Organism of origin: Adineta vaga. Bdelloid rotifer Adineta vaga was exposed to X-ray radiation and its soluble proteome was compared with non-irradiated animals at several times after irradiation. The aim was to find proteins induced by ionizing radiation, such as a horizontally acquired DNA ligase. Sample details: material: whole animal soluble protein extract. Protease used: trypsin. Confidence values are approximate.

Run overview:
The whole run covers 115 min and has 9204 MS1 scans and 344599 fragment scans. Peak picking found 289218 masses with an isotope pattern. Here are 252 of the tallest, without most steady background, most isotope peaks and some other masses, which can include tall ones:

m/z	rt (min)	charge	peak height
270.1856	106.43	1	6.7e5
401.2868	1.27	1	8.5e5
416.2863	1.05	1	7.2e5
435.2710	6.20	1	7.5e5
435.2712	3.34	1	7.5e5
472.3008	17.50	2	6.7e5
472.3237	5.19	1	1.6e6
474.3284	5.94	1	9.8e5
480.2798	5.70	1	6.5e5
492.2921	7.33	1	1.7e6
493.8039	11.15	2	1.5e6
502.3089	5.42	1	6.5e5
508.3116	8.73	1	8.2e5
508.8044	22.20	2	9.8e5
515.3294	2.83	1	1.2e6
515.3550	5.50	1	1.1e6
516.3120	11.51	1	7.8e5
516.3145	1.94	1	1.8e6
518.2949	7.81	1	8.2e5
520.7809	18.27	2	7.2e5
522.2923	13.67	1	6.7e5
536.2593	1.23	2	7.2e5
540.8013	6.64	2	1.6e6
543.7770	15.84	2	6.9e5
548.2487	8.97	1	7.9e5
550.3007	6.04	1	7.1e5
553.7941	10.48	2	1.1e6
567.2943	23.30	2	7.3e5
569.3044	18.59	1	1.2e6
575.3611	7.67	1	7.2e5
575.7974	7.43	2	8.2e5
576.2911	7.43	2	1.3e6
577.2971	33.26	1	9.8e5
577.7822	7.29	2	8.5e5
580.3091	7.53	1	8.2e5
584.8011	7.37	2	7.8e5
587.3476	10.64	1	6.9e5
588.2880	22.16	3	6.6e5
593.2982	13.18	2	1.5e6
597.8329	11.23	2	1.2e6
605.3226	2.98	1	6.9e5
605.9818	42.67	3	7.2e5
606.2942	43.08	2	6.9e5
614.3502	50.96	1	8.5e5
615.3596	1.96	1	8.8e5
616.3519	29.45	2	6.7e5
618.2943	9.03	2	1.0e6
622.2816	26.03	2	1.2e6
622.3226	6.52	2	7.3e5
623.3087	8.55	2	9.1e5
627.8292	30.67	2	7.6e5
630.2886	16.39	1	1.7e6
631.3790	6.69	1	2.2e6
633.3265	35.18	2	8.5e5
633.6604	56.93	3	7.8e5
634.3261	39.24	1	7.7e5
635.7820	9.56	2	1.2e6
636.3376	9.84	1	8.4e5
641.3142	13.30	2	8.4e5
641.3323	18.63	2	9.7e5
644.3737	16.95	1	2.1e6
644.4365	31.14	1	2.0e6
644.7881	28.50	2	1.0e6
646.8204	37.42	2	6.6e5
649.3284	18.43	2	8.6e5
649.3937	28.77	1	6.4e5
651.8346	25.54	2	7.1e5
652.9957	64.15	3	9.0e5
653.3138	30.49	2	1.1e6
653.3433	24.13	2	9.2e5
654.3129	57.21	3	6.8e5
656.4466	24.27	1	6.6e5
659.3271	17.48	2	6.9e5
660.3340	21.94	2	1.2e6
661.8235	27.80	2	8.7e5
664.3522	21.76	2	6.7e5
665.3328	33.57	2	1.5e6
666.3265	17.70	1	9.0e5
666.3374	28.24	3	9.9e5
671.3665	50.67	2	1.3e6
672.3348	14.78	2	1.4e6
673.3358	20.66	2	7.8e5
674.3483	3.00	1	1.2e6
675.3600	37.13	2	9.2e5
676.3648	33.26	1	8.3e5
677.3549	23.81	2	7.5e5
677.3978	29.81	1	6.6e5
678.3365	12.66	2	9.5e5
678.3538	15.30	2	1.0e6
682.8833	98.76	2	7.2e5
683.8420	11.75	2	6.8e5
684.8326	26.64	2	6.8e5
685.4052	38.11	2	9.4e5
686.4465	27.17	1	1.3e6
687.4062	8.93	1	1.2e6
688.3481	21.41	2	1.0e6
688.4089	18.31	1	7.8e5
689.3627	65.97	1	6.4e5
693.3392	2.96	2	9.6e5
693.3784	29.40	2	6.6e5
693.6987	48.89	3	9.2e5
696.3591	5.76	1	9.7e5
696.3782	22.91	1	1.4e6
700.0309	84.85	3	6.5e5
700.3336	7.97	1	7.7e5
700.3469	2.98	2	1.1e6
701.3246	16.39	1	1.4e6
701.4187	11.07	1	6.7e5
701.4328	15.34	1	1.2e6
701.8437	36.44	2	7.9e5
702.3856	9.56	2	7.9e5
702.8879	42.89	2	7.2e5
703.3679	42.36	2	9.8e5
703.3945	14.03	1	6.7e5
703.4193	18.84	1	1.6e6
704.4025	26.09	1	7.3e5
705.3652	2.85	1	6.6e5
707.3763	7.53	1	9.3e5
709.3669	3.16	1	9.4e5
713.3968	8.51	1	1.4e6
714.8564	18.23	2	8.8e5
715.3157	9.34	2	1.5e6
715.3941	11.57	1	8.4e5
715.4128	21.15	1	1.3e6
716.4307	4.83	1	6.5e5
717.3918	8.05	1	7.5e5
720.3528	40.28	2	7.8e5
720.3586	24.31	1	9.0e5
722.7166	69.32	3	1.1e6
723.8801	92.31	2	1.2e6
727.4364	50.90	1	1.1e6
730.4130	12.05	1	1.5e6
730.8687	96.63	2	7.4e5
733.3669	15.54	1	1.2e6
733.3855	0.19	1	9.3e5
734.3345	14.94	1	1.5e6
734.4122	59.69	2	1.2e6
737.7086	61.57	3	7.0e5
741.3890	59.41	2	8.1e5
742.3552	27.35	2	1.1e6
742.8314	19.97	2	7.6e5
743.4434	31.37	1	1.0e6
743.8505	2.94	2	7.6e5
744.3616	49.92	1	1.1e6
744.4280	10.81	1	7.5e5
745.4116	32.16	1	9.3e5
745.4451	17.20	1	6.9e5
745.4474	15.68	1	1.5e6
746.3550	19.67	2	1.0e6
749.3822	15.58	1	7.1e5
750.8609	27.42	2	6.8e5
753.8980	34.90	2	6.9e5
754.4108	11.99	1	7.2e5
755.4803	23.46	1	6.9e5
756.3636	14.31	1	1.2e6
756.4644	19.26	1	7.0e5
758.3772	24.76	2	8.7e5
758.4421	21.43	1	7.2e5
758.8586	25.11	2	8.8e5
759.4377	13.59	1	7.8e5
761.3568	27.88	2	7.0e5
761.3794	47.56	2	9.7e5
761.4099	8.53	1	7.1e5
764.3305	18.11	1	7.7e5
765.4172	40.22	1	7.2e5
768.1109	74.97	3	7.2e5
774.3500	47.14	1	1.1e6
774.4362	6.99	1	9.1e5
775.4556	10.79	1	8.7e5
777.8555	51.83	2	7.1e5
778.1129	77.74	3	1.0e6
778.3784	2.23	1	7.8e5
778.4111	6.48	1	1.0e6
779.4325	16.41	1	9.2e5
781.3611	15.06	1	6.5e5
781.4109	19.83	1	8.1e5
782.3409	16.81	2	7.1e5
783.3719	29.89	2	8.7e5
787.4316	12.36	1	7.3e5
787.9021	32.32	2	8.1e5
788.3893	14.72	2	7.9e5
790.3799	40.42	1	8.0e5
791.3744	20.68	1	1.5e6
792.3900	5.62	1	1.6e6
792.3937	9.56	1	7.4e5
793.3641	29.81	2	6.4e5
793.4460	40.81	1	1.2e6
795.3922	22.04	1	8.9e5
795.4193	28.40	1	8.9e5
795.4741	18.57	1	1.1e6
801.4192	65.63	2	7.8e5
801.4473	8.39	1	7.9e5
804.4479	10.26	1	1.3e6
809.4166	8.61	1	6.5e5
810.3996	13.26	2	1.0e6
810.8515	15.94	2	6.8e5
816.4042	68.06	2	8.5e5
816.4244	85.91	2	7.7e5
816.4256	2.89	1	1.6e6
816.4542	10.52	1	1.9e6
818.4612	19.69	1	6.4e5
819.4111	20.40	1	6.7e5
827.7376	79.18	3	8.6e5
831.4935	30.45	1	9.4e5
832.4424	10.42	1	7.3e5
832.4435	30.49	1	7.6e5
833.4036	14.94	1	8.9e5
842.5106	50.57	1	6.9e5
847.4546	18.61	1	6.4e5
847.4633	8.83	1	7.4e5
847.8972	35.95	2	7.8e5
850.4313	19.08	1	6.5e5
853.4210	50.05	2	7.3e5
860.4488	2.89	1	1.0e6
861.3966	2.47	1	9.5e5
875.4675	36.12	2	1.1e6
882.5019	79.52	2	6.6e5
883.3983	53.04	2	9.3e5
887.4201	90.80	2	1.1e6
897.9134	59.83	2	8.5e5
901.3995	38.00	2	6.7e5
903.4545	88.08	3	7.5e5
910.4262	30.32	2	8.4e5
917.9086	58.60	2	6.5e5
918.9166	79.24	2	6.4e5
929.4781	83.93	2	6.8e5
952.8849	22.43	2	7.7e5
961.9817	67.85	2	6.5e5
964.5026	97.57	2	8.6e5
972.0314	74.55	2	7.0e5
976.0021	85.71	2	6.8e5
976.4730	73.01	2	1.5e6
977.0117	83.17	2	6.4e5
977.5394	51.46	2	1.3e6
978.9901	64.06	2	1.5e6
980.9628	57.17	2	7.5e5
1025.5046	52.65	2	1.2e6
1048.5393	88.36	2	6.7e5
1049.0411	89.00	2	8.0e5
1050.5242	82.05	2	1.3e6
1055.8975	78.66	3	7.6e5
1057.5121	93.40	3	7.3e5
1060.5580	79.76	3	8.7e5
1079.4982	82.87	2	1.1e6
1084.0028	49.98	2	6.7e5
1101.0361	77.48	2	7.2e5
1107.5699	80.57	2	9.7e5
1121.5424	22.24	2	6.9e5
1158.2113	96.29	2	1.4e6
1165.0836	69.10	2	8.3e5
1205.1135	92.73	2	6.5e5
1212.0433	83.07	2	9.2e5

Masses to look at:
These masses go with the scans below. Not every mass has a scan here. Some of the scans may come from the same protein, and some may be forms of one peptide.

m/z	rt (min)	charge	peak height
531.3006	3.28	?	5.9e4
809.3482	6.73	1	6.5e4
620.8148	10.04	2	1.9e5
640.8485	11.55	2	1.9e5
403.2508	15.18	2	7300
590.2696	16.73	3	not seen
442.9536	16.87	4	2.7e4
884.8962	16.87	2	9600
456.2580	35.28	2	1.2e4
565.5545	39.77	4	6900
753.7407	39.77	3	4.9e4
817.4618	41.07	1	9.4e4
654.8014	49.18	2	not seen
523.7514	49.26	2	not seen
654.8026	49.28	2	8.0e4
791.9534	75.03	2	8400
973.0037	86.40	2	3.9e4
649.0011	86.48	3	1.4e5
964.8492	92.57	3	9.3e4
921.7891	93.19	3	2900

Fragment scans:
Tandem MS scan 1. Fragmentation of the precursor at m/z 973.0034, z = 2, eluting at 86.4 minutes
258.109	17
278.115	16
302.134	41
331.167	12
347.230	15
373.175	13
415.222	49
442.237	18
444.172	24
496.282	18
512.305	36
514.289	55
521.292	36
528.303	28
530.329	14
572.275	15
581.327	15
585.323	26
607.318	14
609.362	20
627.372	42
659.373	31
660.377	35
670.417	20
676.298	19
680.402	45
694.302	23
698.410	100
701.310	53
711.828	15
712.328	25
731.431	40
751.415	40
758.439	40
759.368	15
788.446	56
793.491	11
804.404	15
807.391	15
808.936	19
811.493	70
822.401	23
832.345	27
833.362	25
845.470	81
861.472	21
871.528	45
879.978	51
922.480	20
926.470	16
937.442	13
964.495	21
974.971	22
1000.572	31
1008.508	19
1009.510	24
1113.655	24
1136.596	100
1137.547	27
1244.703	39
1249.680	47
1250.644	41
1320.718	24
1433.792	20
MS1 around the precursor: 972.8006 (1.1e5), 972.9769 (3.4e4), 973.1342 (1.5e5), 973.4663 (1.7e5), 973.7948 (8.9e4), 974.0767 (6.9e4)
Peptide call: ADAADKEMLELVELELR
Confidence: almost certain, 99%
Protein: Elongation factor Tu, mitochondrial (JYZ213_LOCUS13366, A0A814D4R8, Adineta steineri)
Fragment ions:
258.109	17	b3
278.115	16	?
302.134	41	?
331.167	12	?
347.230	15	?
373.175	13	int(DKE)
415.222	49	?
442.237	18	?
444.172	24	b5
496.282	18	?
512.305	36	?
514.289	55	?
521.292	36	?
528.303	28	?
530.329	14	y4
572.275	15	b6
581.327	15	?
585.323	26	?
607.318	14	?
609.362	20	?
627.372	42	?
659.373	31	y5
660.377	35	?
670.417	20	?
676.298	19	?
680.402	45	?
694.302	23	?
698.410	100	?
701.310	53	b7
711.828	15	?
712.328	25	?
731.431	40	?
751.415	40	y12^2
758.439	40	y6
759.368	15	?
788.446	56	?
793.491	11	?
804.404	15	?
807.391	15	?
808.936	19	y13^2
811.493	70	?
822.401	23	?
832.345	27	b8
833.362	25	?
845.470	81	?
861.472	21	?
871.528	45	y7
879.978	51	y15^2
922.480	20	?
926.470	16	?
937.442	13	?
964.495	21	precursor-NH3^2
974.971	22	?
1000.572	31	y8
1008.508	19	?
1009.510	24	?
1113.655	24	y9
1136.596	100	?
1137.547	27	?
1244.703	39	y10
1249.680	47	?
1250.644	41	?
1320.718	24	?
1433.792	20	?

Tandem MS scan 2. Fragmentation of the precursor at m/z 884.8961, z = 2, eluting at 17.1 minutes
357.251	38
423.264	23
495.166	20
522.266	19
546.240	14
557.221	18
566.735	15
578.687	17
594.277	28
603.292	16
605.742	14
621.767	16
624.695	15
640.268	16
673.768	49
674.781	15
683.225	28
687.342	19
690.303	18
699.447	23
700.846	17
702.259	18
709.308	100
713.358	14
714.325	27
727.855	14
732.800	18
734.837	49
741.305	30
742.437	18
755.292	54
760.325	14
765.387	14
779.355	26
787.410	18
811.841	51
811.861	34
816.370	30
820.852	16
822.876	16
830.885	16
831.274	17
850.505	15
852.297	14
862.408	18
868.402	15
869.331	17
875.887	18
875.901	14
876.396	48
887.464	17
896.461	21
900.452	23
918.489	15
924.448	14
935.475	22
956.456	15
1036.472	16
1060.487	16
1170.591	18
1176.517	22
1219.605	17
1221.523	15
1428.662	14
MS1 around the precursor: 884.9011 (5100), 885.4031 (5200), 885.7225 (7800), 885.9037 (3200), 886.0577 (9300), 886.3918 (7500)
Peptide call: HYGHVDC(cam)PGHADYIK
Confidence: almost certain, 99%
Protein: Elongation factor Tu, mitochondrial (JYZ213_LOCUS13366, A0A814D4R8, Adineta steineri)
Fragment ions:
357.251	38	?
423.264	23	y3
495.166	20	?
522.266	19	?
546.240	14	?
557.221	18	?
566.735	15	?
578.687	17	?
594.277	28	b5
603.292	16	?
605.742	14	?
621.767	16	?
624.695	15	?
640.268	16	?
673.768	49	b12^2
674.781	15	?
683.225	28	?
687.342	19	?
690.303	18	?
699.447	23	?
700.846	17	?
702.259	18	?
709.308	100	b6
713.358	14	?
714.325	27	?
727.855	14	?
732.800	18	?
734.837	49	y13^2
741.305	30	?
742.437	18	?
755.292	54	b13^2
760.325	14	?
765.387	14	?
779.355	26	?
787.410	18	?
811.841	51	b14^2
811.861	34	?
816.370	30	y14^2
820.852	16	?
822.876	16	?
830.885	16	?
831.274	17	?
850.505	15	?
852.297	14	?
862.408	18	?
868.402	15	?
869.331	17	b7
875.887	18	precursor-H2O^2
875.901	14	?
876.396	48	precursor-NH3^2
887.464	17	?
896.461	21	?
900.452	23	y8
918.489	15	?
924.448	14	?
935.475	22	?
956.456	15	?
1036.472	16	?
1060.487	16	y9
1170.591	18	?
1176.517	22	?
1219.605	17	?
1221.523	15	?
1428.662	14	?

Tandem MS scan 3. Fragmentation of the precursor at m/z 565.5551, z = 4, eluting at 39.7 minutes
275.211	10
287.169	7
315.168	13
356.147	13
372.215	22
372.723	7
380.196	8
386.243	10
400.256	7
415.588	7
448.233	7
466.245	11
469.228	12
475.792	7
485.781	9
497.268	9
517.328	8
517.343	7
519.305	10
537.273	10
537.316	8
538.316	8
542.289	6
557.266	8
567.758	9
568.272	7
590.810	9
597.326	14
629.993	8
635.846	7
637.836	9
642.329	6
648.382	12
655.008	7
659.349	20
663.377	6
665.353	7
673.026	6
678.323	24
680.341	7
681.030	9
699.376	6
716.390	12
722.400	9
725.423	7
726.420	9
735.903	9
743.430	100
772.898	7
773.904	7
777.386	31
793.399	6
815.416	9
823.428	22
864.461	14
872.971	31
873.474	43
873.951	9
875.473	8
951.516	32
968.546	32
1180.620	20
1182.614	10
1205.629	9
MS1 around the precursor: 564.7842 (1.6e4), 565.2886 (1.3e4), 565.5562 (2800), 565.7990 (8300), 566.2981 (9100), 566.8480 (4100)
Peptide call: none found

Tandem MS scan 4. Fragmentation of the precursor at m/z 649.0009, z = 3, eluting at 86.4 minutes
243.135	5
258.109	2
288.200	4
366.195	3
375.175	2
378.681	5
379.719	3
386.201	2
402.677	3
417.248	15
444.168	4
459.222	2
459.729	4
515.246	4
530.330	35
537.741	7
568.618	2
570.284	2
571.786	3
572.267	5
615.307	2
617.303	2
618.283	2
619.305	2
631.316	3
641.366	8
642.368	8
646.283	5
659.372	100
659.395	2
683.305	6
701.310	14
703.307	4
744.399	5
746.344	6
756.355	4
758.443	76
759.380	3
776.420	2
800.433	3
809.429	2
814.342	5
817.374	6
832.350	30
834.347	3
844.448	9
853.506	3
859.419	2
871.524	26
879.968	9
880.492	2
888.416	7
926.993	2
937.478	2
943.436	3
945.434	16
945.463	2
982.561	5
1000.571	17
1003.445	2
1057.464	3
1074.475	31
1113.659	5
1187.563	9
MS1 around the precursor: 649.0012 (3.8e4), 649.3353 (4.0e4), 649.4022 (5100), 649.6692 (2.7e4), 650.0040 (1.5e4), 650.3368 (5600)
The same neutral mass as scan 1, in a different charge state and at about the same time. Shared peaks include scan 1's b8, y4, y5, y6, y7, y8, y9 and y15^2.
Peptide call: ADAADKEMLELVELELR
Confidence: almost certain, 99%
Protein: Elongation factor Tu, mitochondrial (JYZ213_LOCUS13366, A0A814D4R8, Adineta steineri)
Fragment ions:
243.135	5	int(LE)
258.109	2	b3
288.200	4	y2
366.195	3	?
375.175	2	?
378.681	5	?
379.719	3	y6^2
386.201	2	int(AADK)
402.677	3	?
417.248	15	y3
444.168	4	b5
459.222	2	?
459.729	4	?
515.246	4	?
530.330	35	y4
537.741	7	b10^2
568.618	2	?
570.284	2	?
571.786	3	?
572.267	5	b6
615.307	2	?
617.303	2	?
618.283	2	?
619.305	2	?
631.316	3	?
641.366	8	y5-H2O
642.368	8	?
646.283	5	?
659.372	100	y5
659.395	2	?
683.305	6	b7-H2O
701.310	14	b7
703.307	4	?
744.399	5	?
746.344	6	?
756.355	4	?
758.443	76	y6
759.380	3	?
776.420	2	?
800.433	3	?
809.429	2	?
814.342	5	b8-H2O
817.374	6	?
832.350	30	b8
834.347	3	?
844.448	9	y14^2
853.506	3	y7-H2O
859.419	2	?
871.524	26	y7
879.968	9	y15^2
880.492	2	?
888.416	7	?
926.993	2	?
937.478	2	y16^2
943.436	3	?
945.434	16	b9
945.463	2	?
982.561	5	y8-H2O
1000.571	17	y8
1003.445	2	?
1057.464	3	?
1074.475	31	b10
1113.659	5	y9
1187.563	9	b11

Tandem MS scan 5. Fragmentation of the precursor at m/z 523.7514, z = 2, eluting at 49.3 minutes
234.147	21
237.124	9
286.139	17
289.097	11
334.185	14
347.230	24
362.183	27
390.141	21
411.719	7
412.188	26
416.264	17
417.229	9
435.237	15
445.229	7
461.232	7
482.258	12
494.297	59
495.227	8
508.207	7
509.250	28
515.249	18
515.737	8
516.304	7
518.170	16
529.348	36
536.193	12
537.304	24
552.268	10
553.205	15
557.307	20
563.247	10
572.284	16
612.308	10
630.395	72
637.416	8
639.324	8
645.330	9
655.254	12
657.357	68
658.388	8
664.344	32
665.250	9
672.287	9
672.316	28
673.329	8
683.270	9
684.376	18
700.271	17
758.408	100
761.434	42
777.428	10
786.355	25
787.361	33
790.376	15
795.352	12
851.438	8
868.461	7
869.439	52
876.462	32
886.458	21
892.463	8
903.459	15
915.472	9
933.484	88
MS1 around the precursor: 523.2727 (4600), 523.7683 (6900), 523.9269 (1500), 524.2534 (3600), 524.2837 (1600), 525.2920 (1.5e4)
Peptide call: C(cam)QTYFLSK
Confidence: almost certain, 99%
Protein: Elongation factor Tu, mitochondrial (JYZ213_LOCUS13366, A0A814D4R8, Adineta steineri)
Fragment ions:
234.147	21	y2
237.124	9	?
286.139	17	?
289.097	11	b2
334.185	14	?
347.230	24	y3
362.183	27	?
390.141	21	b3
411.719	7	?
412.188	26	int(TYF)
416.264	17	?
417.229	9	?
435.237	15	?
445.229	7	?
461.232	7	?
482.258	12	?
494.297	59	y4
495.227	8	?
508.207	7	?
509.250	28	?
515.249	18	precursor-NH3^2
515.737	8	?
516.304	7	?
518.170	16	?
529.348	36	?
536.193	12	?
537.304	24	?
552.268	10	?
553.205	15	b4
557.307	20	?
563.247	10	?
572.284	16	?
612.308	10	?
630.395	72	?
637.416	8	?
639.324	8	?
645.330	9	?
655.254	12	?
657.357	68	y5
658.388	8	?
664.344	32	?
665.250	9	?
672.287	9	?
672.316	28	?
673.329	8	?
683.270	9	?
684.376	18	?
700.271	17	b5
758.408	100	y6
761.434	42	?
777.428	10	?
786.355	25	?
787.361	33	?
790.376	15	?
795.352	12	b6-H2O
851.438	8	?
868.461	7	y7-H2O
869.439	52	y7-NH3
876.462	32	?
886.458	21	y7
892.463	8	?
903.459	15	?
915.472	9	?
933.484	88	?

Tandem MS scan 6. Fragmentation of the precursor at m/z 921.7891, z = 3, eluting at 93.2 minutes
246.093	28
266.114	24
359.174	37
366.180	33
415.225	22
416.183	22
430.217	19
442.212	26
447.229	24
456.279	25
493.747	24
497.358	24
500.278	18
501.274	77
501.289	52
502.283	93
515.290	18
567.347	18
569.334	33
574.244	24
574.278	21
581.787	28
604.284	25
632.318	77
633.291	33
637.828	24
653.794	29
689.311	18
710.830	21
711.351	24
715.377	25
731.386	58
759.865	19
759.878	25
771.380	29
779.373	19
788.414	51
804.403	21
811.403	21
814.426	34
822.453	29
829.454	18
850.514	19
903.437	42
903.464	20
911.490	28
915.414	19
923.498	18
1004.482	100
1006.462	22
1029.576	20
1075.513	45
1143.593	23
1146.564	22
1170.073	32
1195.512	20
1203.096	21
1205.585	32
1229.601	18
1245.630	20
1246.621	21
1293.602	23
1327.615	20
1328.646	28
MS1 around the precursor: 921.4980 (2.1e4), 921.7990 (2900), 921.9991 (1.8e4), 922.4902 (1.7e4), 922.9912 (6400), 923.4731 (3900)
Peptide call: NMITGSSQMDGAILVVAATDGVMPQTR
Confidence: highly likely, 90%
Protein: Elongation factor Tu, mitochondrial (JYZ213_LOCUS13366, A0A814D4R8, Adineta steineri)
Fragment ions:
246.093	28	b2
266.114	24	?
359.174	37	b3
366.180	33	?
415.225	22	?
416.183	22	?
430.217	19	?
442.212	26	b4-H2O
447.229	24	?
456.279	25	?
493.747	24	y9-H2O^2
497.358	24	?
500.278	18	?
501.274	77	y4
501.289	52	?
502.283	93	?
515.290	18	?
567.347	18	?
569.334	33	?
574.244	24	?
574.278	21	?
581.787	28	?
604.284	25	b6
632.318	77	y5
633.291	33	?
637.828	24	?
653.794	29	?
689.311	18	?
710.830	21	?
711.351	24	?
715.377	25	?
731.386	58	y6
759.865	19	?
759.878	25	?
771.380	29	y7-NH3
779.373	19	?
788.414	51	y7
804.403	21	?
811.403	21	?
814.426	34	?
822.453	29	?
829.454	18	?
850.514	19	?
903.437	42	y8
903.464	20	?
911.490	28	?
915.414	19	?
923.498	18	?
1004.482	100	y9
1006.462	22	?
1029.576	20	?
1075.513	45	y10
1143.593	23	?
1146.564	22	y11
1170.073	32	?
1195.512	20	?
1203.096	21	y24^2
1205.585	32	?
1229.601	18	?
1245.630	20	y12
1246.621	21	?
1293.602	23	?
1327.615	20	?
1328.646	28	?

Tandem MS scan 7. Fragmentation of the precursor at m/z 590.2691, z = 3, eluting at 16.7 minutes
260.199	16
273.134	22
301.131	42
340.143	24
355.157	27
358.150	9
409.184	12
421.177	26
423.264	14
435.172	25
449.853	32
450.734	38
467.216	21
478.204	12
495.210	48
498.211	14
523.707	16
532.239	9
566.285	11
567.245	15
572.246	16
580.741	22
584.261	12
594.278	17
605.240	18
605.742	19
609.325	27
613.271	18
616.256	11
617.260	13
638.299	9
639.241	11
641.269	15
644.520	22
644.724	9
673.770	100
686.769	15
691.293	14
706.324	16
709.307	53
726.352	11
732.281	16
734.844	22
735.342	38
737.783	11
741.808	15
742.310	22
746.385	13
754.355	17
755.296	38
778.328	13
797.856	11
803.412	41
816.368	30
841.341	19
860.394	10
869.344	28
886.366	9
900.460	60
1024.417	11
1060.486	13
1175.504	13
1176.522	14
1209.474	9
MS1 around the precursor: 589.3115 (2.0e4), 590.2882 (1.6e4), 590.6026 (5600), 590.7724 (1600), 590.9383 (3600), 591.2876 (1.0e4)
The same neutral mass as scan 2, at another charge and at about the same time. Shared peaks include that scan's b7, b12^2, b13^2, y3, y8, y9, y13^2 and y14^2.
Peptide call: HYGHVDC(cam)PGHADYIK
Confidence: almost certain, 99%
Protein: Elongation factor Tu, mitochondrial (JYZ213_LOCUS13366, A0A814D4R8, Adineta steineri)
Fragment ions:
260.199	16	y2
273.134	22	a2
301.131	42	b2
340.143	24	b3-H2O
355.157	27	b6^2
358.150	9	b3
409.184	12	int(GHVD)
421.177	26	?
423.264	14	y3
435.172	25	b7^2
449.853	32	?
450.734	38	y8^2
467.216	21	a4
478.204	12	int(PGHAD)
495.210	48	b4
498.211	14	?
523.707	16	?
532.239	9	?
566.285	11	a5
567.245	15	?
572.246	16	?
580.741	22	b10^2
584.261	12	precursor-H2O^3
594.278	17	b5
605.240	18	?
605.742	19	?
609.325	27	y5
613.271	18	?
616.256	11	b11^2
617.260	13	?
638.299	9	?
639.241	11	?
641.269	15	int(PGHADY)
644.520	22	?
644.724	9	?
673.770	100	b12^2
686.769	15	?
691.293	14	b6-H2O
706.324	16	y12^2
709.307	53	b6
726.352	11	?
732.281	16	?
734.844	22	y13^2
735.342	38	y13^2 isotope
737.783	11	?
741.808	15	?
742.310	22	?
746.385	13	y6
754.355	17	?
755.296	38	b13^2
778.328	13	?
797.856	11	?
803.412	41	y7
816.368	30	y14^2
841.341	19	a7
860.394	10	?
869.344	28	b7
886.366	9	?
900.460	60	y8
1024.417	11	?
1060.486	13	y9
1175.504	13	y10
1176.522	14	?
1209.474	9	?

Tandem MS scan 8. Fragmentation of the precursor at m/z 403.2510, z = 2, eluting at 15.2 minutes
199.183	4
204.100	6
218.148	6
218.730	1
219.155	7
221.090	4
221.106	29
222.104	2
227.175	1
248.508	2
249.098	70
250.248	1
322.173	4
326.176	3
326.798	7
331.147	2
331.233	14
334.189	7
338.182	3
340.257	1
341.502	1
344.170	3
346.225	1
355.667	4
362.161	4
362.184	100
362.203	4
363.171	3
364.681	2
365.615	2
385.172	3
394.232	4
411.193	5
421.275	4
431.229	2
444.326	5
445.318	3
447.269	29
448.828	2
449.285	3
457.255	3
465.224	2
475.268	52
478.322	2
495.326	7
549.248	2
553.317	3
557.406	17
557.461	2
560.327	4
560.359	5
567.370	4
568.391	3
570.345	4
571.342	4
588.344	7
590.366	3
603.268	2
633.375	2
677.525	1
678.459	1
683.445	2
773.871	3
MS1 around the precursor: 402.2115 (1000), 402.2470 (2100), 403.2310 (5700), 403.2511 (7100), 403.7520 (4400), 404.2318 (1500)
Peptide call: (pyro)-EHLLLAK
Confidence: less likely, 25%
Protein: Elongation factor Tu, mitochondrial (JYZ213_LOCUS13366, A0A814D4R8, Adineta steineri), if the peptide is right
Fragment ions:
199.183	4	?
204.100	6	?
218.148	6	y2
218.730	1	?
219.155	7	?
221.090	4	?
221.106	29	a2
222.104	2	?
227.175	1	int(LL)
248.508	2	?
249.098	70	b2
250.248	1	?
322.173	4	?
326.176	3	?
326.798	7	?
331.147	2	?
331.233	14	y3
334.189	7	a3
338.182	3	?
340.257	1	?
341.502	1	?
344.170	3	b3-H2O
346.225	1	?
355.667	4	?
362.161	4	?
362.184	100	b3
362.203	4	?
363.171	3	?
364.681	2	?
365.615	2	?
385.172	3	?
394.232	4	?
411.193	5	?
421.275	4	?
431.229	2	?
444.326	5	y4
445.318	3	?
447.269	29	a4
448.828	2	?
449.285	3	?
457.255	3	b4-H2O
465.224	2	?
475.268	52	b4
478.322	2	?
495.326	7	?
549.248	2	?
553.317	3	?
557.406	17	y5
557.461	2	?
560.327	4	?
560.359	5	a5
567.370	4	?
568.391	3	?
570.345	4	b5-H2O
571.342	4	?
588.344	7	b5
590.366	3	?
603.268	2	?
633.375	2	?
677.525	1	?
678.459	1	?
683.445	2	?
773.871	3	?

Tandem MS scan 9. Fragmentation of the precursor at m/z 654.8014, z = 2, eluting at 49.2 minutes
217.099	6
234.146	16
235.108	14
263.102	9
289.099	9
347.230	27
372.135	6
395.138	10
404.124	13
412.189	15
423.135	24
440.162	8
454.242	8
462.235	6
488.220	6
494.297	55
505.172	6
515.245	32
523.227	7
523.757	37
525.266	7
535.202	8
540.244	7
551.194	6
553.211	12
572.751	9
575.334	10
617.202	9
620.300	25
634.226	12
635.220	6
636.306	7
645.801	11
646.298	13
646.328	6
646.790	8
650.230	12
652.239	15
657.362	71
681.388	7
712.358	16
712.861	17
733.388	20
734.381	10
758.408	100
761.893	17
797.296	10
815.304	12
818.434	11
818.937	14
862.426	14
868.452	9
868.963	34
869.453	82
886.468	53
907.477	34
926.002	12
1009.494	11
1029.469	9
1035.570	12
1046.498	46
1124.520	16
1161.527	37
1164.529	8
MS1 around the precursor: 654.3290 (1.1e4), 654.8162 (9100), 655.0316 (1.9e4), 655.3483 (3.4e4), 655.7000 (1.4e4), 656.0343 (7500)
Relative to scan 5, the neutral mass is about 262.10 Da heavier. The peaks in common include that scan's y2, y3, y4, y5, y6 and y7. Shifted by that mass: scan 5's b2 to 551.19 (b4 here), b3 to 652.24 (b5 here), b4 to 815.30 (b6 here).
Peptide call: FDC(cam)QTYFLSK
Confidence: almost certain, 99%
Protein: Elongation factor Tu, mitochondrial (JYZ213_LOCUS13366, A0A814D4R8, Adineta steineri)
Fragment ions:
217.099	6	?
234.146	16	y2
235.108	14	a2
263.102	9	b2
289.099	9	int(C(cam)Q)
347.230	27	y3
372.135	6	?
395.138	10	a3
404.124	13	int(DC(cam)Q)
412.189	15	int(TYF)
423.135	24	b3
440.162	8	?
454.242	8	?
462.235	6	?
488.220	6	?
494.297	55	y4
505.172	6	int(DC(cam)QT)
515.245	32	y8-NH3^2
523.227	7	?
523.757	37	y8^2
525.266	7	?
535.202	8	?
540.244	7	int(QTYF)
551.194	6	b4
553.211	12	int(C(cam)QTY)
572.751	9	y9-NH3^2
575.334	10	?
617.202	9	?
620.300	25	?
634.226	12	b5-H2O
635.220	6	b5-NH3
636.306	7	?
645.801	11	precursor-H2O^2
646.298	13	precursor-H2O^2 isotope
646.328	6	?
646.790	8	?
650.230	12	?
652.239	15	b5
657.362	71	y5
681.388	7	?
712.358	16	?
712.861	17	?
733.388	20	?
734.381	10	?
758.408	100	y6
761.893	17	?
797.296	10	b6-H2O
815.304	12	b6
818.434	11	?
818.937	14	?
862.426	14	?
868.452	9	y7-H2O
868.963	34	?
869.453	82	?
886.468	53	y7
907.477	34	?
926.002	12	?
1009.494	11	?
1029.469	9	y8-NH3
1035.570	12	?
1046.498	46	y8
1124.520	16	?
1161.527	37	y9
1164.529	8	?

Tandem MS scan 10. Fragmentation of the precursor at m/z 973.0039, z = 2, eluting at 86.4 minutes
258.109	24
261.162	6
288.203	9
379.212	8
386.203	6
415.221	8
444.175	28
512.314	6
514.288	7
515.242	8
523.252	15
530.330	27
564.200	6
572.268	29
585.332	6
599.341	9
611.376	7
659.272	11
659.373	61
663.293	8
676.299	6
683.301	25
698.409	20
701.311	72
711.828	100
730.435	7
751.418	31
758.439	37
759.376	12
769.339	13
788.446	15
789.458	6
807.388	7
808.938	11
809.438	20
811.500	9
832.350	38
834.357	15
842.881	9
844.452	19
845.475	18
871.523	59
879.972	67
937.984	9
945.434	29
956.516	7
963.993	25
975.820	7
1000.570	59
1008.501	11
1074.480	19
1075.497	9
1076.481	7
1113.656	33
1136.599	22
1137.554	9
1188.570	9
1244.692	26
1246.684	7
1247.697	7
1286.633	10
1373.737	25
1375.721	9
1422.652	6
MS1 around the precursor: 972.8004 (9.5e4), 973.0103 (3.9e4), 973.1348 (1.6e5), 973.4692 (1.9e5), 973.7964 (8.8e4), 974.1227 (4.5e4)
Same precursor as scan 1 and at about the same time. Recurring here: scan 1's y6, y7, y8, y9, y10, y12^2, y13^2 and y15^2.
Peptide call: ADAADKEMLELVELELR
Confidence: almost certain, 99%
Protein: Elongation factor Tu, mitochondrial (JYZ213_LOCUS13366, A0A814D4R8, Adineta steineri)
Fragment ions:
258.109	24	b3
261.162	6	?
288.203	9	y2
379.212	8	?
386.203	6	int(AADK)
415.221	8	?
444.175	28	b5
512.314	6	?
514.288	7	?
515.242	8	?
523.252	15	?
530.330	27	y4
564.200	6	?
572.268	29	b6
585.332	6	?
599.341	9	?
611.376	7	?
659.272	11	?
659.373	61	y5
663.293	8	?
676.299	6	?
683.301	25	b7-H2O
698.409	20	?
701.311	72	b7
711.828	100	?
730.435	7	?
751.418	31	y12^2
758.439	37	y6
759.376	12	?
769.339	13	?
788.446	15	?
789.458	6	?
807.388	7	?
808.938	11	y13^2
809.438	20	y13^2 isotope
811.500	9	?
832.350	38	b8
834.357	15	?
842.881	9	?
844.452	19	y14^2
845.475	18	?
871.523	59	y7
879.972	67	y15^2
937.984	9	?
945.434	29	b9
956.516	7	?
963.993	25	precursor-H2O^2
975.820	7	?
1000.570	59	y8
1008.501	11	?
1074.480	19	b10
1075.497	9	?
1076.481	7	?
1113.656	33	y9
1136.599	22	?
1137.554	9	?
1188.570	9	?
1244.692	26	y10
1246.684	7	?
1247.697	7	?
1286.633	10	b12
1373.737	25	y11
1375.721	9	?
1422.652	6	?

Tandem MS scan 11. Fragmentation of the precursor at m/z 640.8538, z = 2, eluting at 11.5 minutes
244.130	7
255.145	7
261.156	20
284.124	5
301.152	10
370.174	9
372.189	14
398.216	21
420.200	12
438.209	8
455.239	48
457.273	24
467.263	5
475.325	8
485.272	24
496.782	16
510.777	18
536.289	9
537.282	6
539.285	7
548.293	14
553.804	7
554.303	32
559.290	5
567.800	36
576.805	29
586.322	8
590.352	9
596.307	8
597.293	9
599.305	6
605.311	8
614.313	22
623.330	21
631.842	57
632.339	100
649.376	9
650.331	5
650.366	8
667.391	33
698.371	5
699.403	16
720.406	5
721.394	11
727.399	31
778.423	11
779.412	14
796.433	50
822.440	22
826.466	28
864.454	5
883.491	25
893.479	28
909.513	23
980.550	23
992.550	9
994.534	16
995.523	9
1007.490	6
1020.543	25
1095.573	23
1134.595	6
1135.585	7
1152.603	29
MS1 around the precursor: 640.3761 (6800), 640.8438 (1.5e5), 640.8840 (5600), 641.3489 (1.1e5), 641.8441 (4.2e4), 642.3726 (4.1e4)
Peptide call: no confident match

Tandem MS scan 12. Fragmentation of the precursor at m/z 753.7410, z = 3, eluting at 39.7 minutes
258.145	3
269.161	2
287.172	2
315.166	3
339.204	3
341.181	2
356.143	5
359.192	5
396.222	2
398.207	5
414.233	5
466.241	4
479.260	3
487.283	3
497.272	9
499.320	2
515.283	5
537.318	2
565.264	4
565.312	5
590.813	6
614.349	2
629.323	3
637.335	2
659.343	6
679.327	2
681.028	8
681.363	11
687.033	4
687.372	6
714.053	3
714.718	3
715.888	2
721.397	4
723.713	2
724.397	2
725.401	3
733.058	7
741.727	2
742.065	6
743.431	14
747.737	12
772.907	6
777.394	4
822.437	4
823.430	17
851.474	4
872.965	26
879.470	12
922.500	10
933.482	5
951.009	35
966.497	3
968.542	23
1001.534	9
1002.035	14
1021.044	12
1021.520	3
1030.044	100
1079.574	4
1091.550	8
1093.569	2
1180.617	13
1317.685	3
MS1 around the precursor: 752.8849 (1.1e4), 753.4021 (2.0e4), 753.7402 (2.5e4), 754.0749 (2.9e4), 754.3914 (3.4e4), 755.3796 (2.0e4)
Peptide call: TVGTGVVTNLHPDPAPEELK(cam)K
Confidence: about even, 45%
Alternative assignments: TVGTGVVTNLHPDPAPE(cam)ELKK (less likely, 5%)
Positional isomers that this scan does not fully resolve.
Protein: Elongation factor Tu, mitochondrial (JYZ213_LOCUS13366, A0A814D4R8, Adineta steineri), if the peptide is right
Fragment ions under the best match:
258.145	3	b3
269.161	2	?
287.172	2	?
315.166	3	int(VTN)
339.204	3	?
341.181	2	b4-H2O
356.143	5	int(PEE)
359.192	5	b4
396.222	2	?
398.207	5	b5-H2O
414.233	5	int(VVTN)
466.241	4	int(TNLH)
479.260	3	?
487.283	3	a6
497.272	9	b6-H2O
499.320	2	?
515.283	5	b6
537.318	2	?
565.264	4	?
565.312	5	?
590.813	6	y10^2
614.349	2	b7
629.323	3	?
637.335	2	b13-H2O^2
659.343	6	y11^2
679.327	2	?
681.028	8	?
681.363	11	?
687.033	4	y19^3
687.372	6	y19^3 isotope
714.053	3	?
714.718	3	?
715.888	2	y12^2
721.397	4	?
723.713	2	?
724.397	2	?
725.401	3	?
733.058	7	?
741.727	2	?
742.065	6	?
743.431	14	?
747.737	12	precursor-H2O^3
772.907	6	y13^2
777.394	4	?
822.437	4	?
823.430	17	y14^2
851.474	4	?
872.965	26	y15^2
879.470	12	?
922.500	10	y16^2
933.482	5	?
951.009	35	y17^2
966.497	3	?
968.542	23	y8
1001.534	9	y18^2
1002.035	14	y18^2 isotope
1021.044	12	y19-H2O^2
1021.520	3	?
1030.044	100	y19^2
1079.574	4	b11
1091.550	8	?
1093.569	2	?
1180.617	13	y10
1317.685	3	y11

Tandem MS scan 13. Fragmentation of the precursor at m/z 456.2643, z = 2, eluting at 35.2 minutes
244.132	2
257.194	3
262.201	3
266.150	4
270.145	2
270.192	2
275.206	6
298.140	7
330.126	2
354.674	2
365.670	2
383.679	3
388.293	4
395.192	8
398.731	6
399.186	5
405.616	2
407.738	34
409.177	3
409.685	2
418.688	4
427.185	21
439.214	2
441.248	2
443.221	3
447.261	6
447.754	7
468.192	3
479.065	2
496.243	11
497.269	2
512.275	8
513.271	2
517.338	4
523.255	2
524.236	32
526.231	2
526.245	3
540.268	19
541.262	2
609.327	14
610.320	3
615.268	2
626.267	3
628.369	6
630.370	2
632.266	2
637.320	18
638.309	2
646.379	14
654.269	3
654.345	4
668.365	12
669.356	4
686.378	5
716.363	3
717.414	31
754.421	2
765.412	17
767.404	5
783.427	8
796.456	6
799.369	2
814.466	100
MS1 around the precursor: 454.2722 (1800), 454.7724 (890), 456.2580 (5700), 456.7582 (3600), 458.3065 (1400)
Peptide call: PPAEELKK
Confidence: about even, 55%
Alternative assignments: PAPEELKK (less likely, 20%)
These differ by one swap of neighbours.
Fragment ions under the best match:
244.132	2	?
257.194	3	?
262.201	3	?
266.150	4	b3
270.145	2	?
270.192	2	?
275.206	6	y2
298.140	7	int(PAE)
330.126	2	?
354.674	2	?
365.670	2	?
383.679	3	?
388.293	4	y3
395.192	8	b4
398.731	6	y7-H2O^2
399.186	5	?
405.616	2	?
407.738	34	y7^2
409.177	3	?
409.685	2	?
418.688	4	?
427.185	21	int(PAEE)
439.214	2	?
441.248	2	?
443.221	3	?
447.261	6	precursor-H2O^2
447.754	7	precursor-NH3^2
468.192	3	?
479.065	2	?
496.243	11	a5
497.269	2	?
512.275	8	?
513.271	2	?
517.338	4	y4
523.255	2	?
524.236	32	b5
526.231	2	?
526.245	3	?
540.268	19	int(PAEEL)
541.262	2	?
609.327	14	a6
610.320	3	?
615.268	2	?
626.267	3	?
628.369	6	y5-H2O
630.370	2	?
632.266	2	?
637.320	18	b6
638.309	2	?
646.379	14	y5
654.269	3	?
654.345	4	?
668.365	12	int(PAEELK)
669.356	4	?
686.378	5	?
716.363	3	?
717.414	31	y6
754.421	2	?
765.412	17	b7
767.404	5	?
783.427	8	?
796.456	6	y7-H2O
799.369	2	?
814.466	100	y7

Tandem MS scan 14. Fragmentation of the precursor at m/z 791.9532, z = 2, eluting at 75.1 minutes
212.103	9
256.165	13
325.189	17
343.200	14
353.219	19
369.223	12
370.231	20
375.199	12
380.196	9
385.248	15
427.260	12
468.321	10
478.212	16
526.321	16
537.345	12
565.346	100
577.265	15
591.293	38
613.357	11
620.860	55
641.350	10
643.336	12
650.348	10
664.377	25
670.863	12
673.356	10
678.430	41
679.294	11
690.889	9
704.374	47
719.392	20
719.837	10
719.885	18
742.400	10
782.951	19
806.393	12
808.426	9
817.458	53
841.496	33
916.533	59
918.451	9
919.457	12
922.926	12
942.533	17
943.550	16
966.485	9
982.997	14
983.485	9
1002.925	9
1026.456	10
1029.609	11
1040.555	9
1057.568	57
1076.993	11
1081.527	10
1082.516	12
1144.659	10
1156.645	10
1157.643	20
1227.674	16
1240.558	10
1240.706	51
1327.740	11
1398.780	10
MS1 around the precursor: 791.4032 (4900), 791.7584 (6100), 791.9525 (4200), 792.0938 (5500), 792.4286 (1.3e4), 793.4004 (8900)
Peptide call: LLEAVDTYIPVPPR
Confidence: almost certain, 99%
Protein: Elongation factor Tu, mitochondrial (JYZ213_LOCUS13366, A0A814D4R8, Adineta steineri)
Fragment ions:
212.103	9	?
256.165	13	?
325.189	17	?
343.200	14	?
353.219	19	?
369.223	12	y3
370.231	20	?
375.199	12	?
380.196	9	?
385.248	15	?
427.260	12	b4
468.321	10	?
478.212	16	?
526.321	16	b5
537.345	12	?
565.346	100	y5
577.265	15	?
591.293	38	?
613.357	11	a6
620.860	55	?
641.350	10	b6
643.336	12	?
650.348	10	?
664.377	25	?
670.863	12	?
673.356	10	?
678.430	41	y6
679.294	11	?
690.889	9	?
704.374	47	?
719.392	20	?
719.837	10	?
719.885	18	?
742.400	10	b7
782.951	19	precursor-H2O^2
806.393	12	?
808.426	9	?
817.458	53	?
841.496	33	y7
916.533	59	?
918.451	9	?
919.457	12	?
922.926	12	?
942.533	17	y8
943.550	16	?
966.485	9	?
982.997	14	?
983.485	9	?
1002.925	9	?
1026.456	10	?
1029.609	11	?
1040.555	9	y9-NH3
1057.568	57	y9
1076.993	11	?
1081.527	10	?
1082.516	12	?
1144.659	10	?
1156.645	10	y10
1157.643	20	?
1227.674	16	y11
1240.558	10	?
1240.706	51	?
1327.740	11	?
1398.780	10	?

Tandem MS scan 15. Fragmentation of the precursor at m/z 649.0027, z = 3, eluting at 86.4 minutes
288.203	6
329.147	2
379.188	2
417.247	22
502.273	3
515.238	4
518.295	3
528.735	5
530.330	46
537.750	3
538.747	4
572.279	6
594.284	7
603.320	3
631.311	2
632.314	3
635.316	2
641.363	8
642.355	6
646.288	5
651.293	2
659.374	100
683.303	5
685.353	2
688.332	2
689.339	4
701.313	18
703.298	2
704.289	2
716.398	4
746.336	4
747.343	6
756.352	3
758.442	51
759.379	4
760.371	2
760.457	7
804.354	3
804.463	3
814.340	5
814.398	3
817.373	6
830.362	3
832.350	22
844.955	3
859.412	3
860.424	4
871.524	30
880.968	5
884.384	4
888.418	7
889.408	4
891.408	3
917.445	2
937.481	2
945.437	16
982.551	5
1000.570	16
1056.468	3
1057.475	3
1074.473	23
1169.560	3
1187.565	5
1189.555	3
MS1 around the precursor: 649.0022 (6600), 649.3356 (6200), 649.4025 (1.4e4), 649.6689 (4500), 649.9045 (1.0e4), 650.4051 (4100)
The same precursor as scan 4 and at about the same time. Shared peaks include scan 4's y2, y3, y4, y5, y6, y7, y8 and y16^2.
Peptide call: ADAADKEMLELVELELR
Confidence: almost certain, 99%
Protein: Elongation factor Tu, mitochondrial (JYZ213_LOCUS13366, A0A814D4R8, Adineta steineri)
Fragment ions:
288.203	6	y2
329.147	2	b4
379.188	2	?
417.247	22	y3
502.273	3	int(KEML)
515.238	4	?
518.295	3	?
528.735	5	b10-H2O^2
530.330	46	y4
537.750	3	b10^2
538.747	4	?
572.279	6	?
594.284	7	b11^2
603.320	3	?
631.311	2	?
632.314	3	?
635.316	2	b12-NH3^2
641.363	8	y5-H2O
642.355	6	y5-NH3
646.288	5	?
651.293	2	?
659.374	100	y5
683.303	5	b7-H2O
685.353	2	?
688.332	2	?
689.339	4	?
701.313	18	b7
703.298	2	?
704.289	2	?
716.398	4	?
746.336	4	?
747.343	6	?
756.352	3	?
758.442	51	y6
759.379	4	?
760.371	2	?
760.457	7	?
804.354	3	a8
804.463	3	?
814.340	5	b8-H2O
814.398	3	?
817.373	6	?
830.362	3	?
832.350	22	b8
844.955	3	?
859.412	3	?
860.424	4	?
871.524	30	y7
880.968	5	?
884.384	4	?
888.418	7	?
889.408	4	?
891.408	3	?
917.445	2	a9
937.481	2	y16^2
945.437	16	b9
982.551	5	y8-H2O
1000.570	16	y8
1056.468	3	b10-H2O
1057.475	3	b10-H2O isotope
1074.473	23	b10
1169.560	3	b11-H2O
1187.565	5	b11
1189.555	3	?

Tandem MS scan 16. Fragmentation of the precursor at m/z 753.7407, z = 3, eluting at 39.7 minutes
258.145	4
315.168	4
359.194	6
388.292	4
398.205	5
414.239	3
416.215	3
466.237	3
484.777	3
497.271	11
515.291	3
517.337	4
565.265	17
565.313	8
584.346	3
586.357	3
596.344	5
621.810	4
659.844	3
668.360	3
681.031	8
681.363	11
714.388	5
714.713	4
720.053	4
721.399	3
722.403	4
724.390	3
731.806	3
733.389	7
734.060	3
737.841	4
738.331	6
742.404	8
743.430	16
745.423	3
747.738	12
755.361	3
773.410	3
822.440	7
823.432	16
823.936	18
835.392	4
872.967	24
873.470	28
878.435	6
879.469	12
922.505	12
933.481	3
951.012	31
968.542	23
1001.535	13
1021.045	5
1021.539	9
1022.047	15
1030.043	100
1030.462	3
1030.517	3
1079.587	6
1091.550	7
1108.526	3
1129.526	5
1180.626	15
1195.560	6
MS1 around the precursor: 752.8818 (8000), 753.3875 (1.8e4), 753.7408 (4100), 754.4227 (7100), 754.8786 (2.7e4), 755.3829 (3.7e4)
Peptide call: unassigned

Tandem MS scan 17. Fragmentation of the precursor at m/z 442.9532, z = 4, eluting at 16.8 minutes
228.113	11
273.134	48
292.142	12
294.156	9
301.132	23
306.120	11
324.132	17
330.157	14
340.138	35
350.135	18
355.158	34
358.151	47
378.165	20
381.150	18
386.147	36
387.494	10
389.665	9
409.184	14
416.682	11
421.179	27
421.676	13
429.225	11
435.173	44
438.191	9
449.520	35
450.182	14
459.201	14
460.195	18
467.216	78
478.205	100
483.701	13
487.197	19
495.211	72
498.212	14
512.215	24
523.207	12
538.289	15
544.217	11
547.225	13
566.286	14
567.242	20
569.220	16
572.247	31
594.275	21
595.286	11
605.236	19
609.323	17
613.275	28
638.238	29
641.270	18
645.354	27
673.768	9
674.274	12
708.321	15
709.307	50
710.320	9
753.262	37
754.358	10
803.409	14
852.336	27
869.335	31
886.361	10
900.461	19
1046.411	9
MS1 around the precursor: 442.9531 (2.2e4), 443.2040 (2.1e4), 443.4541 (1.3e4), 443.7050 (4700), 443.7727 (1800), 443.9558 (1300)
The same neutral mass as scan 7, in a different charge state and at about the same time. Recurring here: scan 7's b6, b6^2, b7, b7^2, b12^2, y5, y7 and y8.
Peptide call: HYGHVDC(cam)PGHADYIK
Confidence: almost certain, 99%
Protein: Elongation factor Tu, mitochondrial (JYZ213_LOCUS13366, A0A814D4R8, Adineta steineri)
Fragment ions:
228.113	11	?
273.134	48	a2
292.142	12	int(PGH)
294.156	9	int(GHV)
301.132	23	b2
306.120	11	?
324.132	17	int(HAD)
330.157	14	a3
340.138	35	b3-H2O
350.135	18	int(ADY)
355.158	34	b6^2
358.151	47	b3
378.165	20	?
381.150	18	int(GHAD)
386.147	36	?
387.494	10	b10^3
389.665	9	?
409.184	14	int(GHVD)
416.682	11	?
421.179	27	?
421.676	13	?
429.225	11	?
435.173	44	b7^2
438.191	9	?
449.520	35	b12^3
450.182	14	?
459.201	14	?
460.195	18	?
467.216	78	a4
478.205	100	int(PGHAD)
483.701	13	b8^2
487.197	19	int(HADY)
495.211	72	b4
498.212	14	?
512.215	24	b9^2
523.207	12	?
538.289	15	y4
544.217	11	?
547.225	13	?
566.286	14	a5
567.242	20	?
569.220	16	?
572.247	31	?
594.275	21	b5
595.286	11	?
605.236	19	?
609.323	17	y5
613.275	28	?
638.238	29	?
641.270	18	int(PGHADY)
645.354	27	?
673.768	9	b12^2
674.274	12	b12^2 isotope
708.321	15	?
709.307	50	b6
710.320	9	?
753.262	37	?
754.358	10	?
803.409	14	y7
852.336	27	?
869.335	31	b7
886.361	10	?
900.461	19	y8
1046.411	9	?

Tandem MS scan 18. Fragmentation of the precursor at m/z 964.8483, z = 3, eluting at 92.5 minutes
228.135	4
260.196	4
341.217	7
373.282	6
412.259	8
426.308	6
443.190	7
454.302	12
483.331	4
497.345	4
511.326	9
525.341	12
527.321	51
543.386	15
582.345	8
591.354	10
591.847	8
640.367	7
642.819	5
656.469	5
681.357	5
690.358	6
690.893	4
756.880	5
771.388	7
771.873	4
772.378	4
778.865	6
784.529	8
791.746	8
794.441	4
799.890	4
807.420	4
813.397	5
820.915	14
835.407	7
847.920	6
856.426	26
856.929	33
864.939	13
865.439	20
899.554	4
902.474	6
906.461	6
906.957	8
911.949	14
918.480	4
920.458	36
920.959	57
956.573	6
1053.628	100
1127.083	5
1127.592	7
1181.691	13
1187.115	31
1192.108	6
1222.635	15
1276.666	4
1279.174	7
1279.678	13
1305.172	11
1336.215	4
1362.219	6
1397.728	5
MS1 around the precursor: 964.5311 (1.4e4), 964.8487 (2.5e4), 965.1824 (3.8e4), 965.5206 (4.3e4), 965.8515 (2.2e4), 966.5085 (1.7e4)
Peptide call: GIIGGLEMFHQTIDQAQPGDQLGILLK
Confidence: almost certain, 99%
Protein: Elongation factor Tu, mitochondrial (JYZ213_LOCUS13366, A0A814D4R8, Adineta steineri)
Fragment ions:
228.135	4	int(IGG)
260.196	4	y2
341.217	7	b4
373.282	6	y3
412.259	8	?
426.308	6	?
443.190	7	int(DQAQ)
454.302	12	?
483.331	4	a6
497.345	4	?
511.326	9	b6
525.341	12	?
527.321	51	y10^2
543.386	15	y5
582.345	8	y11-H2O^2
591.354	10	y11^2
591.847	8	?
640.367	7	b7
642.819	5	b12^2
656.469	5	y6
681.357	5	?
690.358	6	b13-H2O^2
690.893	4	y13^2
756.880	5	b14^2
771.388	7	?
771.873	4	?
772.378	4	?
778.865	6	?
784.529	8	y7
791.746	8	?
794.441	4	?
799.890	4	?
807.420	4	?
813.397	5	?
820.915	14	b15^2
835.407	7	?
847.920	6	b16-NH3^2
856.426	26	b16^2
856.929	33	b16^2 isotope
864.939	13	?
865.439	20	?
899.554	4	y8
902.474	6	?
906.461	6	?
906.957	8	?
911.949	14	b17-NH3^2
918.480	4	b9
920.458	36	b17^2
920.959	57	b17^2 isotope
956.573	6	y9
1053.628	100	y10
1127.083	5	y20^2
1127.592	7	y20^2 isotope
1181.691	13	y11
1187.115	31	?
1192.108	6	?
1222.635	15	?
1276.666	4	y23^2
1279.174	7	?
1279.678	13	?
1305.172	11	y24^2
1336.215	4	?
1362.219	6	?
1397.728	5	b13

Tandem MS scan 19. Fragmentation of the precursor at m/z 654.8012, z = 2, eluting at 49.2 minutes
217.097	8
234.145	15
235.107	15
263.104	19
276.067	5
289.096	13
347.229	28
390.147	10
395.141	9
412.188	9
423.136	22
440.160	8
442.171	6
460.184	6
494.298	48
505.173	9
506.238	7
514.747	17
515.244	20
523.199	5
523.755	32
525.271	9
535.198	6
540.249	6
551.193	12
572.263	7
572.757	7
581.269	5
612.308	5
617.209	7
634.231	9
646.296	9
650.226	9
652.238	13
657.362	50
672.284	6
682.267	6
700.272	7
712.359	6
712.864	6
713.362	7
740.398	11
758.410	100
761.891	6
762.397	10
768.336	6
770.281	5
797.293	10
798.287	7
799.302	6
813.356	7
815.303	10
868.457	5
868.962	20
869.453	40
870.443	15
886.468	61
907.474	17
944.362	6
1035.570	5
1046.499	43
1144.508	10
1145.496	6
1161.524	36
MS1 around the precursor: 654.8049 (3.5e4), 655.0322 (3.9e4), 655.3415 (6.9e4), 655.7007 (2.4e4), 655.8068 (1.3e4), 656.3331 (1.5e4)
Same precursor as scan 9 and at about the same time. The peaks in common include that scan's y3, y4, y5, y6, y7, y8, y8^2 and y9.
Peptide call: FDC(cam)QTYFLSK
Confidence: almost certain, 99%
Protein: Elongation factor Tu, mitochondrial (JYZ213_LOCUS13366, A0A814D4R8, Adineta steineri)
Fragment ions:
217.097	8	?
234.145	15	y2
235.107	15	a2
263.104	19	b2
276.067	5	int(DC(cam))
289.096	13	int(C(cam)Q)
347.229	28	y3
390.147	10	int(C(cam)QT)
395.141	9	a3
412.188	9	int(TYF)
423.136	22	b3
440.160	8	?
442.171	6	?
460.184	6	?
494.298	48	y4
505.173	9	int(DC(cam)QT)
506.238	7	?
514.747	17	y8-H2O^2
515.244	20	y8-NH3^2
523.199	5	a4
523.755	32	y8^2
525.271	9	int(TYFL)
535.198	6	?
540.249	6	int(QTYF)
551.193	12	b4
572.263	7	y9-H2O^2
572.757	7	y9-NH3^2
581.269	5	y9^2
612.308	5	?
617.209	7	?
634.231	9	b5-H2O
646.296	9	?
650.226	9	?
652.238	13	b5
657.362	50	y5
672.284	6	?
682.267	6	?
700.272	7	?
712.359	6	?
712.864	6	?
713.362	7	?
740.398	11	y6-H2O
758.410	100	y6
761.891	6	?
762.397	10	?
768.336	6	?
770.281	5	?
797.293	10	b6-H2O
798.287	7	?
799.302	6	?
813.356	7	?
815.303	10	b6
868.457	5	y7-H2O
868.962	20	?
869.453	40	?
870.443	15	?
886.468	61	y7
907.474	17	?
944.362	6	b7-H2O
1035.570	5	?
1046.499	43	y8
1144.508	10	y9-NH3
1145.496	6	?
1161.524	36	y9

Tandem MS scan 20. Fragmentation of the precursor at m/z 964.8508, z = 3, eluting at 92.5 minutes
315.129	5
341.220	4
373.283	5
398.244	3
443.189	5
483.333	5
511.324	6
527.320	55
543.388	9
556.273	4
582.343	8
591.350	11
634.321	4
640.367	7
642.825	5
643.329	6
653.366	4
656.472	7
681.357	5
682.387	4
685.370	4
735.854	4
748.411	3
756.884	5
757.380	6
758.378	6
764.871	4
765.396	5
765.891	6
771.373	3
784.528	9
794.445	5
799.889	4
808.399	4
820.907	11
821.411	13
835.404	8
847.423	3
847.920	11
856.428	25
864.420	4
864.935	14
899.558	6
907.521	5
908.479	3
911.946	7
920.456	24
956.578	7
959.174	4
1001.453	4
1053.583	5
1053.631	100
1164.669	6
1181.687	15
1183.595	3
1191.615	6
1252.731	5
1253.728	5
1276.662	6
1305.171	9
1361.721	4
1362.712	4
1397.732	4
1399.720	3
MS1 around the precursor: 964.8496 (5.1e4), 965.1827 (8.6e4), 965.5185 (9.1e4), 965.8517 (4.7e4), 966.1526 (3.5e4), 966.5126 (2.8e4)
Same precursor as scan 18 and at about the same time. Recurring here: scan 18's y8, y9, y10, y10^2, y11, y11^2, y23^2 and y24^2.
Peptide call: GIIGGLEMFHQTIDQAQPGDQLGILLK
Confidence: almost certain, 99%
Protein: Elongation factor Tu, mitochondrial (JYZ213_LOCUS13366, A0A814D4R8, Adineta steineri)
Fragment ions:
315.129	5	int(DQA)
341.220	4	b4
373.283	5	y3
398.244	3	b5
443.189	5	int(DQAQ)
483.333	5	a6
511.324	6	b6
527.320	55	y10^2
543.388	9	y5
556.273	4	?
582.343	8	y11-H2O^2
591.350	11	y11^2
634.321	4	b12-NH3^2
640.367	7	b7
642.825	5	b12^2
643.329	6	b12^2 isotope
653.366	4	?
656.472	7	y6
681.357	5	?
682.387	4	y13-NH3^2
685.370	4	?
735.854	4	?
748.411	3	y14^2
756.884	5	b14^2
757.380	6	b14^2 isotope
758.378	6	?
764.871	4	?
765.396	5	?
765.891	6	?
771.373	3	?
784.528	9	y7
794.445	5	?
799.889	4	?
808.399	4	?
820.907	11	b15^2
821.411	13	b15^2 isotope
835.404	8	?
847.423	3	b16-H2O^2
847.920	11	b16-NH3^2
856.428	25	b16^2
864.420	4	?
864.935	14	?
899.558	6	y8
907.521	5	?
908.479	3	?
911.946	7	b17-NH3^2
920.456	24	b17^2
956.578	7	y9
959.174	4	precursor-NH3^3
1001.453	4	?
1053.583	5	?
1053.631	100	y10
1164.669	6	y11-NH3
1181.687	15	y11
1183.595	3	b11
1191.615	6	y21^2
1252.731	5	y12
1253.728	5	y12 isotope
1276.662	6	y23^2
1305.171	9	y24^2
1361.721	4	y25^2
1362.712	4	?
1397.732	4	b13
1399.720	3	?

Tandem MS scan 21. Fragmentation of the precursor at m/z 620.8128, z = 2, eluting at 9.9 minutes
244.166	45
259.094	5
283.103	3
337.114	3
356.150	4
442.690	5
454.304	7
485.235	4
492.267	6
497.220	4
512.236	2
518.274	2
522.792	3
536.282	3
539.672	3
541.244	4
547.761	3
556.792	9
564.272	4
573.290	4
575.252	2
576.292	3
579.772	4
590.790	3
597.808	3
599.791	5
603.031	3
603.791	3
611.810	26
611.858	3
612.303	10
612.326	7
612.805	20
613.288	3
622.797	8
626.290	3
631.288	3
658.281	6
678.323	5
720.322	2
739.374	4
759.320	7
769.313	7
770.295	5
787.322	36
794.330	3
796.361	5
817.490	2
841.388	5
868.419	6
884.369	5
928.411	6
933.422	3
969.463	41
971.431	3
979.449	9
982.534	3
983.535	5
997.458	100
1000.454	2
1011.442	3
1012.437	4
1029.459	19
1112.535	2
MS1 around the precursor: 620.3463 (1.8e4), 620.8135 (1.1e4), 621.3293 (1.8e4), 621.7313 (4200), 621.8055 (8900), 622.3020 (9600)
Peptide call: EEGGREEPIPK
Confidence: almost certain, 99%
Protein: Elongation factor Tu, mitochondrial (JYZ213_LOCUS13366, A0A814D4R8, Adineta steineri)
Fragment ions:
244.166	45	y2
259.094	5	b2
283.103	3	?
337.114	3	?
356.150	4	?
442.690	5	b8^2
454.304	7	y4
485.235	4	?
492.267	6	?
497.220	4	?
512.236	2	?
518.274	2	?
522.792	3	?
536.282	3	?
539.672	3	?
541.244	4	?
547.761	3	b10^2
556.792	9	?
564.272	4	?
573.290	4	?
575.252	2	?
576.292	3	?
579.772	4	?
590.790	3	?
597.808	3	?
599.791	5	?
603.031	3	?
603.791	3	?
611.810	26	precursor-H2O^2
611.858	3	?
612.303	10	precursor-NH3^2
612.326	7	?
612.805	20	?
613.288	3	?
622.797	8	?
626.290	3	?
631.288	3	?
658.281	6	b6
678.323	5	?
720.322	2	?
739.374	4	?
759.320	7	?
769.313	7	b7-H2O
770.295	5	b7-NH3
787.322	36	b7
794.330	3	?
796.361	5	?
817.490	2	?
841.388	5	?
868.419	6	?
884.369	5	b8
928.411	6	?
933.422	3	?
969.463	41	a9
971.431	3	?
979.449	9	b9-H2O
982.534	3	y9
983.535	5	?
997.458	100	b9
1000.454	2	?
1011.442	3	?
1012.437	4	?
1029.459	19	?
1112.535	2	?

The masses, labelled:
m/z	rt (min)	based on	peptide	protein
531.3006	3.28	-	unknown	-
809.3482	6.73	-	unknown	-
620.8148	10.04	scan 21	EEGGREEPIPK	Elongation factor Tu, mitochondrial (A0A814D4R8)
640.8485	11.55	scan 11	unknown	-
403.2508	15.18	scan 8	(pyro)-EHLLLAK (only a guess)	Elongation factor Tu, mitochondrial (A0A814D4R8), if the peptide is right
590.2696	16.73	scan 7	HYGHVDC(cam)PGHADYIK	Elongation factor Tu, mitochondrial (A0A814D4R8)
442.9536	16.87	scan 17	HYGHVDC(cam)PGHADYIK	Elongation factor Tu, mitochondrial (A0A814D4R8)
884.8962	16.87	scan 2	HYGHVDC(cam)PGHADYIK	Elongation factor Tu, mitochondrial (A0A814D4R8)
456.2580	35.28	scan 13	PPAEELKK (uncertain)	-
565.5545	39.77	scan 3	unknown	-
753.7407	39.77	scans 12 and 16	TVGTGVVTNLHPDPAPEELK(cam)K (only a guess)	Elongation factor Tu, mitochondrial (A0A814D4R8), if the peptide is right
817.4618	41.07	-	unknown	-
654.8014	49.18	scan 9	FDC(cam)QTYFLSK	Elongation factor Tu, mitochondrial (A0A814D4R8)
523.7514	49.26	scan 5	C(cam)QTYFLSK	Elongation factor Tu, mitochondrial (A0A814D4R8)
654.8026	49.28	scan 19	FDC(cam)QTYFLSK	Elongation factor Tu, mitochondrial (A0A814D4R8)
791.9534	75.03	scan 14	LLEAVDTYIPVPPR	Elongation factor Tu, mitochondrial (A0A814D4R8)
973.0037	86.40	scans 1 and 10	ADAADKEMLELVELELR	Elongation factor Tu, mitochondrial (A0A814D4R8)
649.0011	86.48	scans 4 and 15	ADAADKEMLELVELELR	Elongation factor Tu, mitochondrial (A0A814D4R8)
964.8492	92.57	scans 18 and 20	GIIGGLEMFHQTIDQAQPGDQLGILLK	Elongation factor Tu, mitochondrial (A0A814D4R8)
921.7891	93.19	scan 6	NMITGSSQMDGAILVVAATDGVMPQTR	Elongation factor Tu, mitochondrial (A0A814D4R8)

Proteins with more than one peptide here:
- Scans 1, 2, 4, 5, 6, 7, 9, 10, 14, 15, 17, 18, 19, 20 and 21: 8 peptides of Elongation factor Tu, mitochondrial (JYZ213_LOCUS13366, A0A814D4R8, Adineta steineri). These scans cover residues 119-160, 181-197, 396-409, 458-484 and 625-645 of its 730 residues. Scans 8 and 12 may belong here too.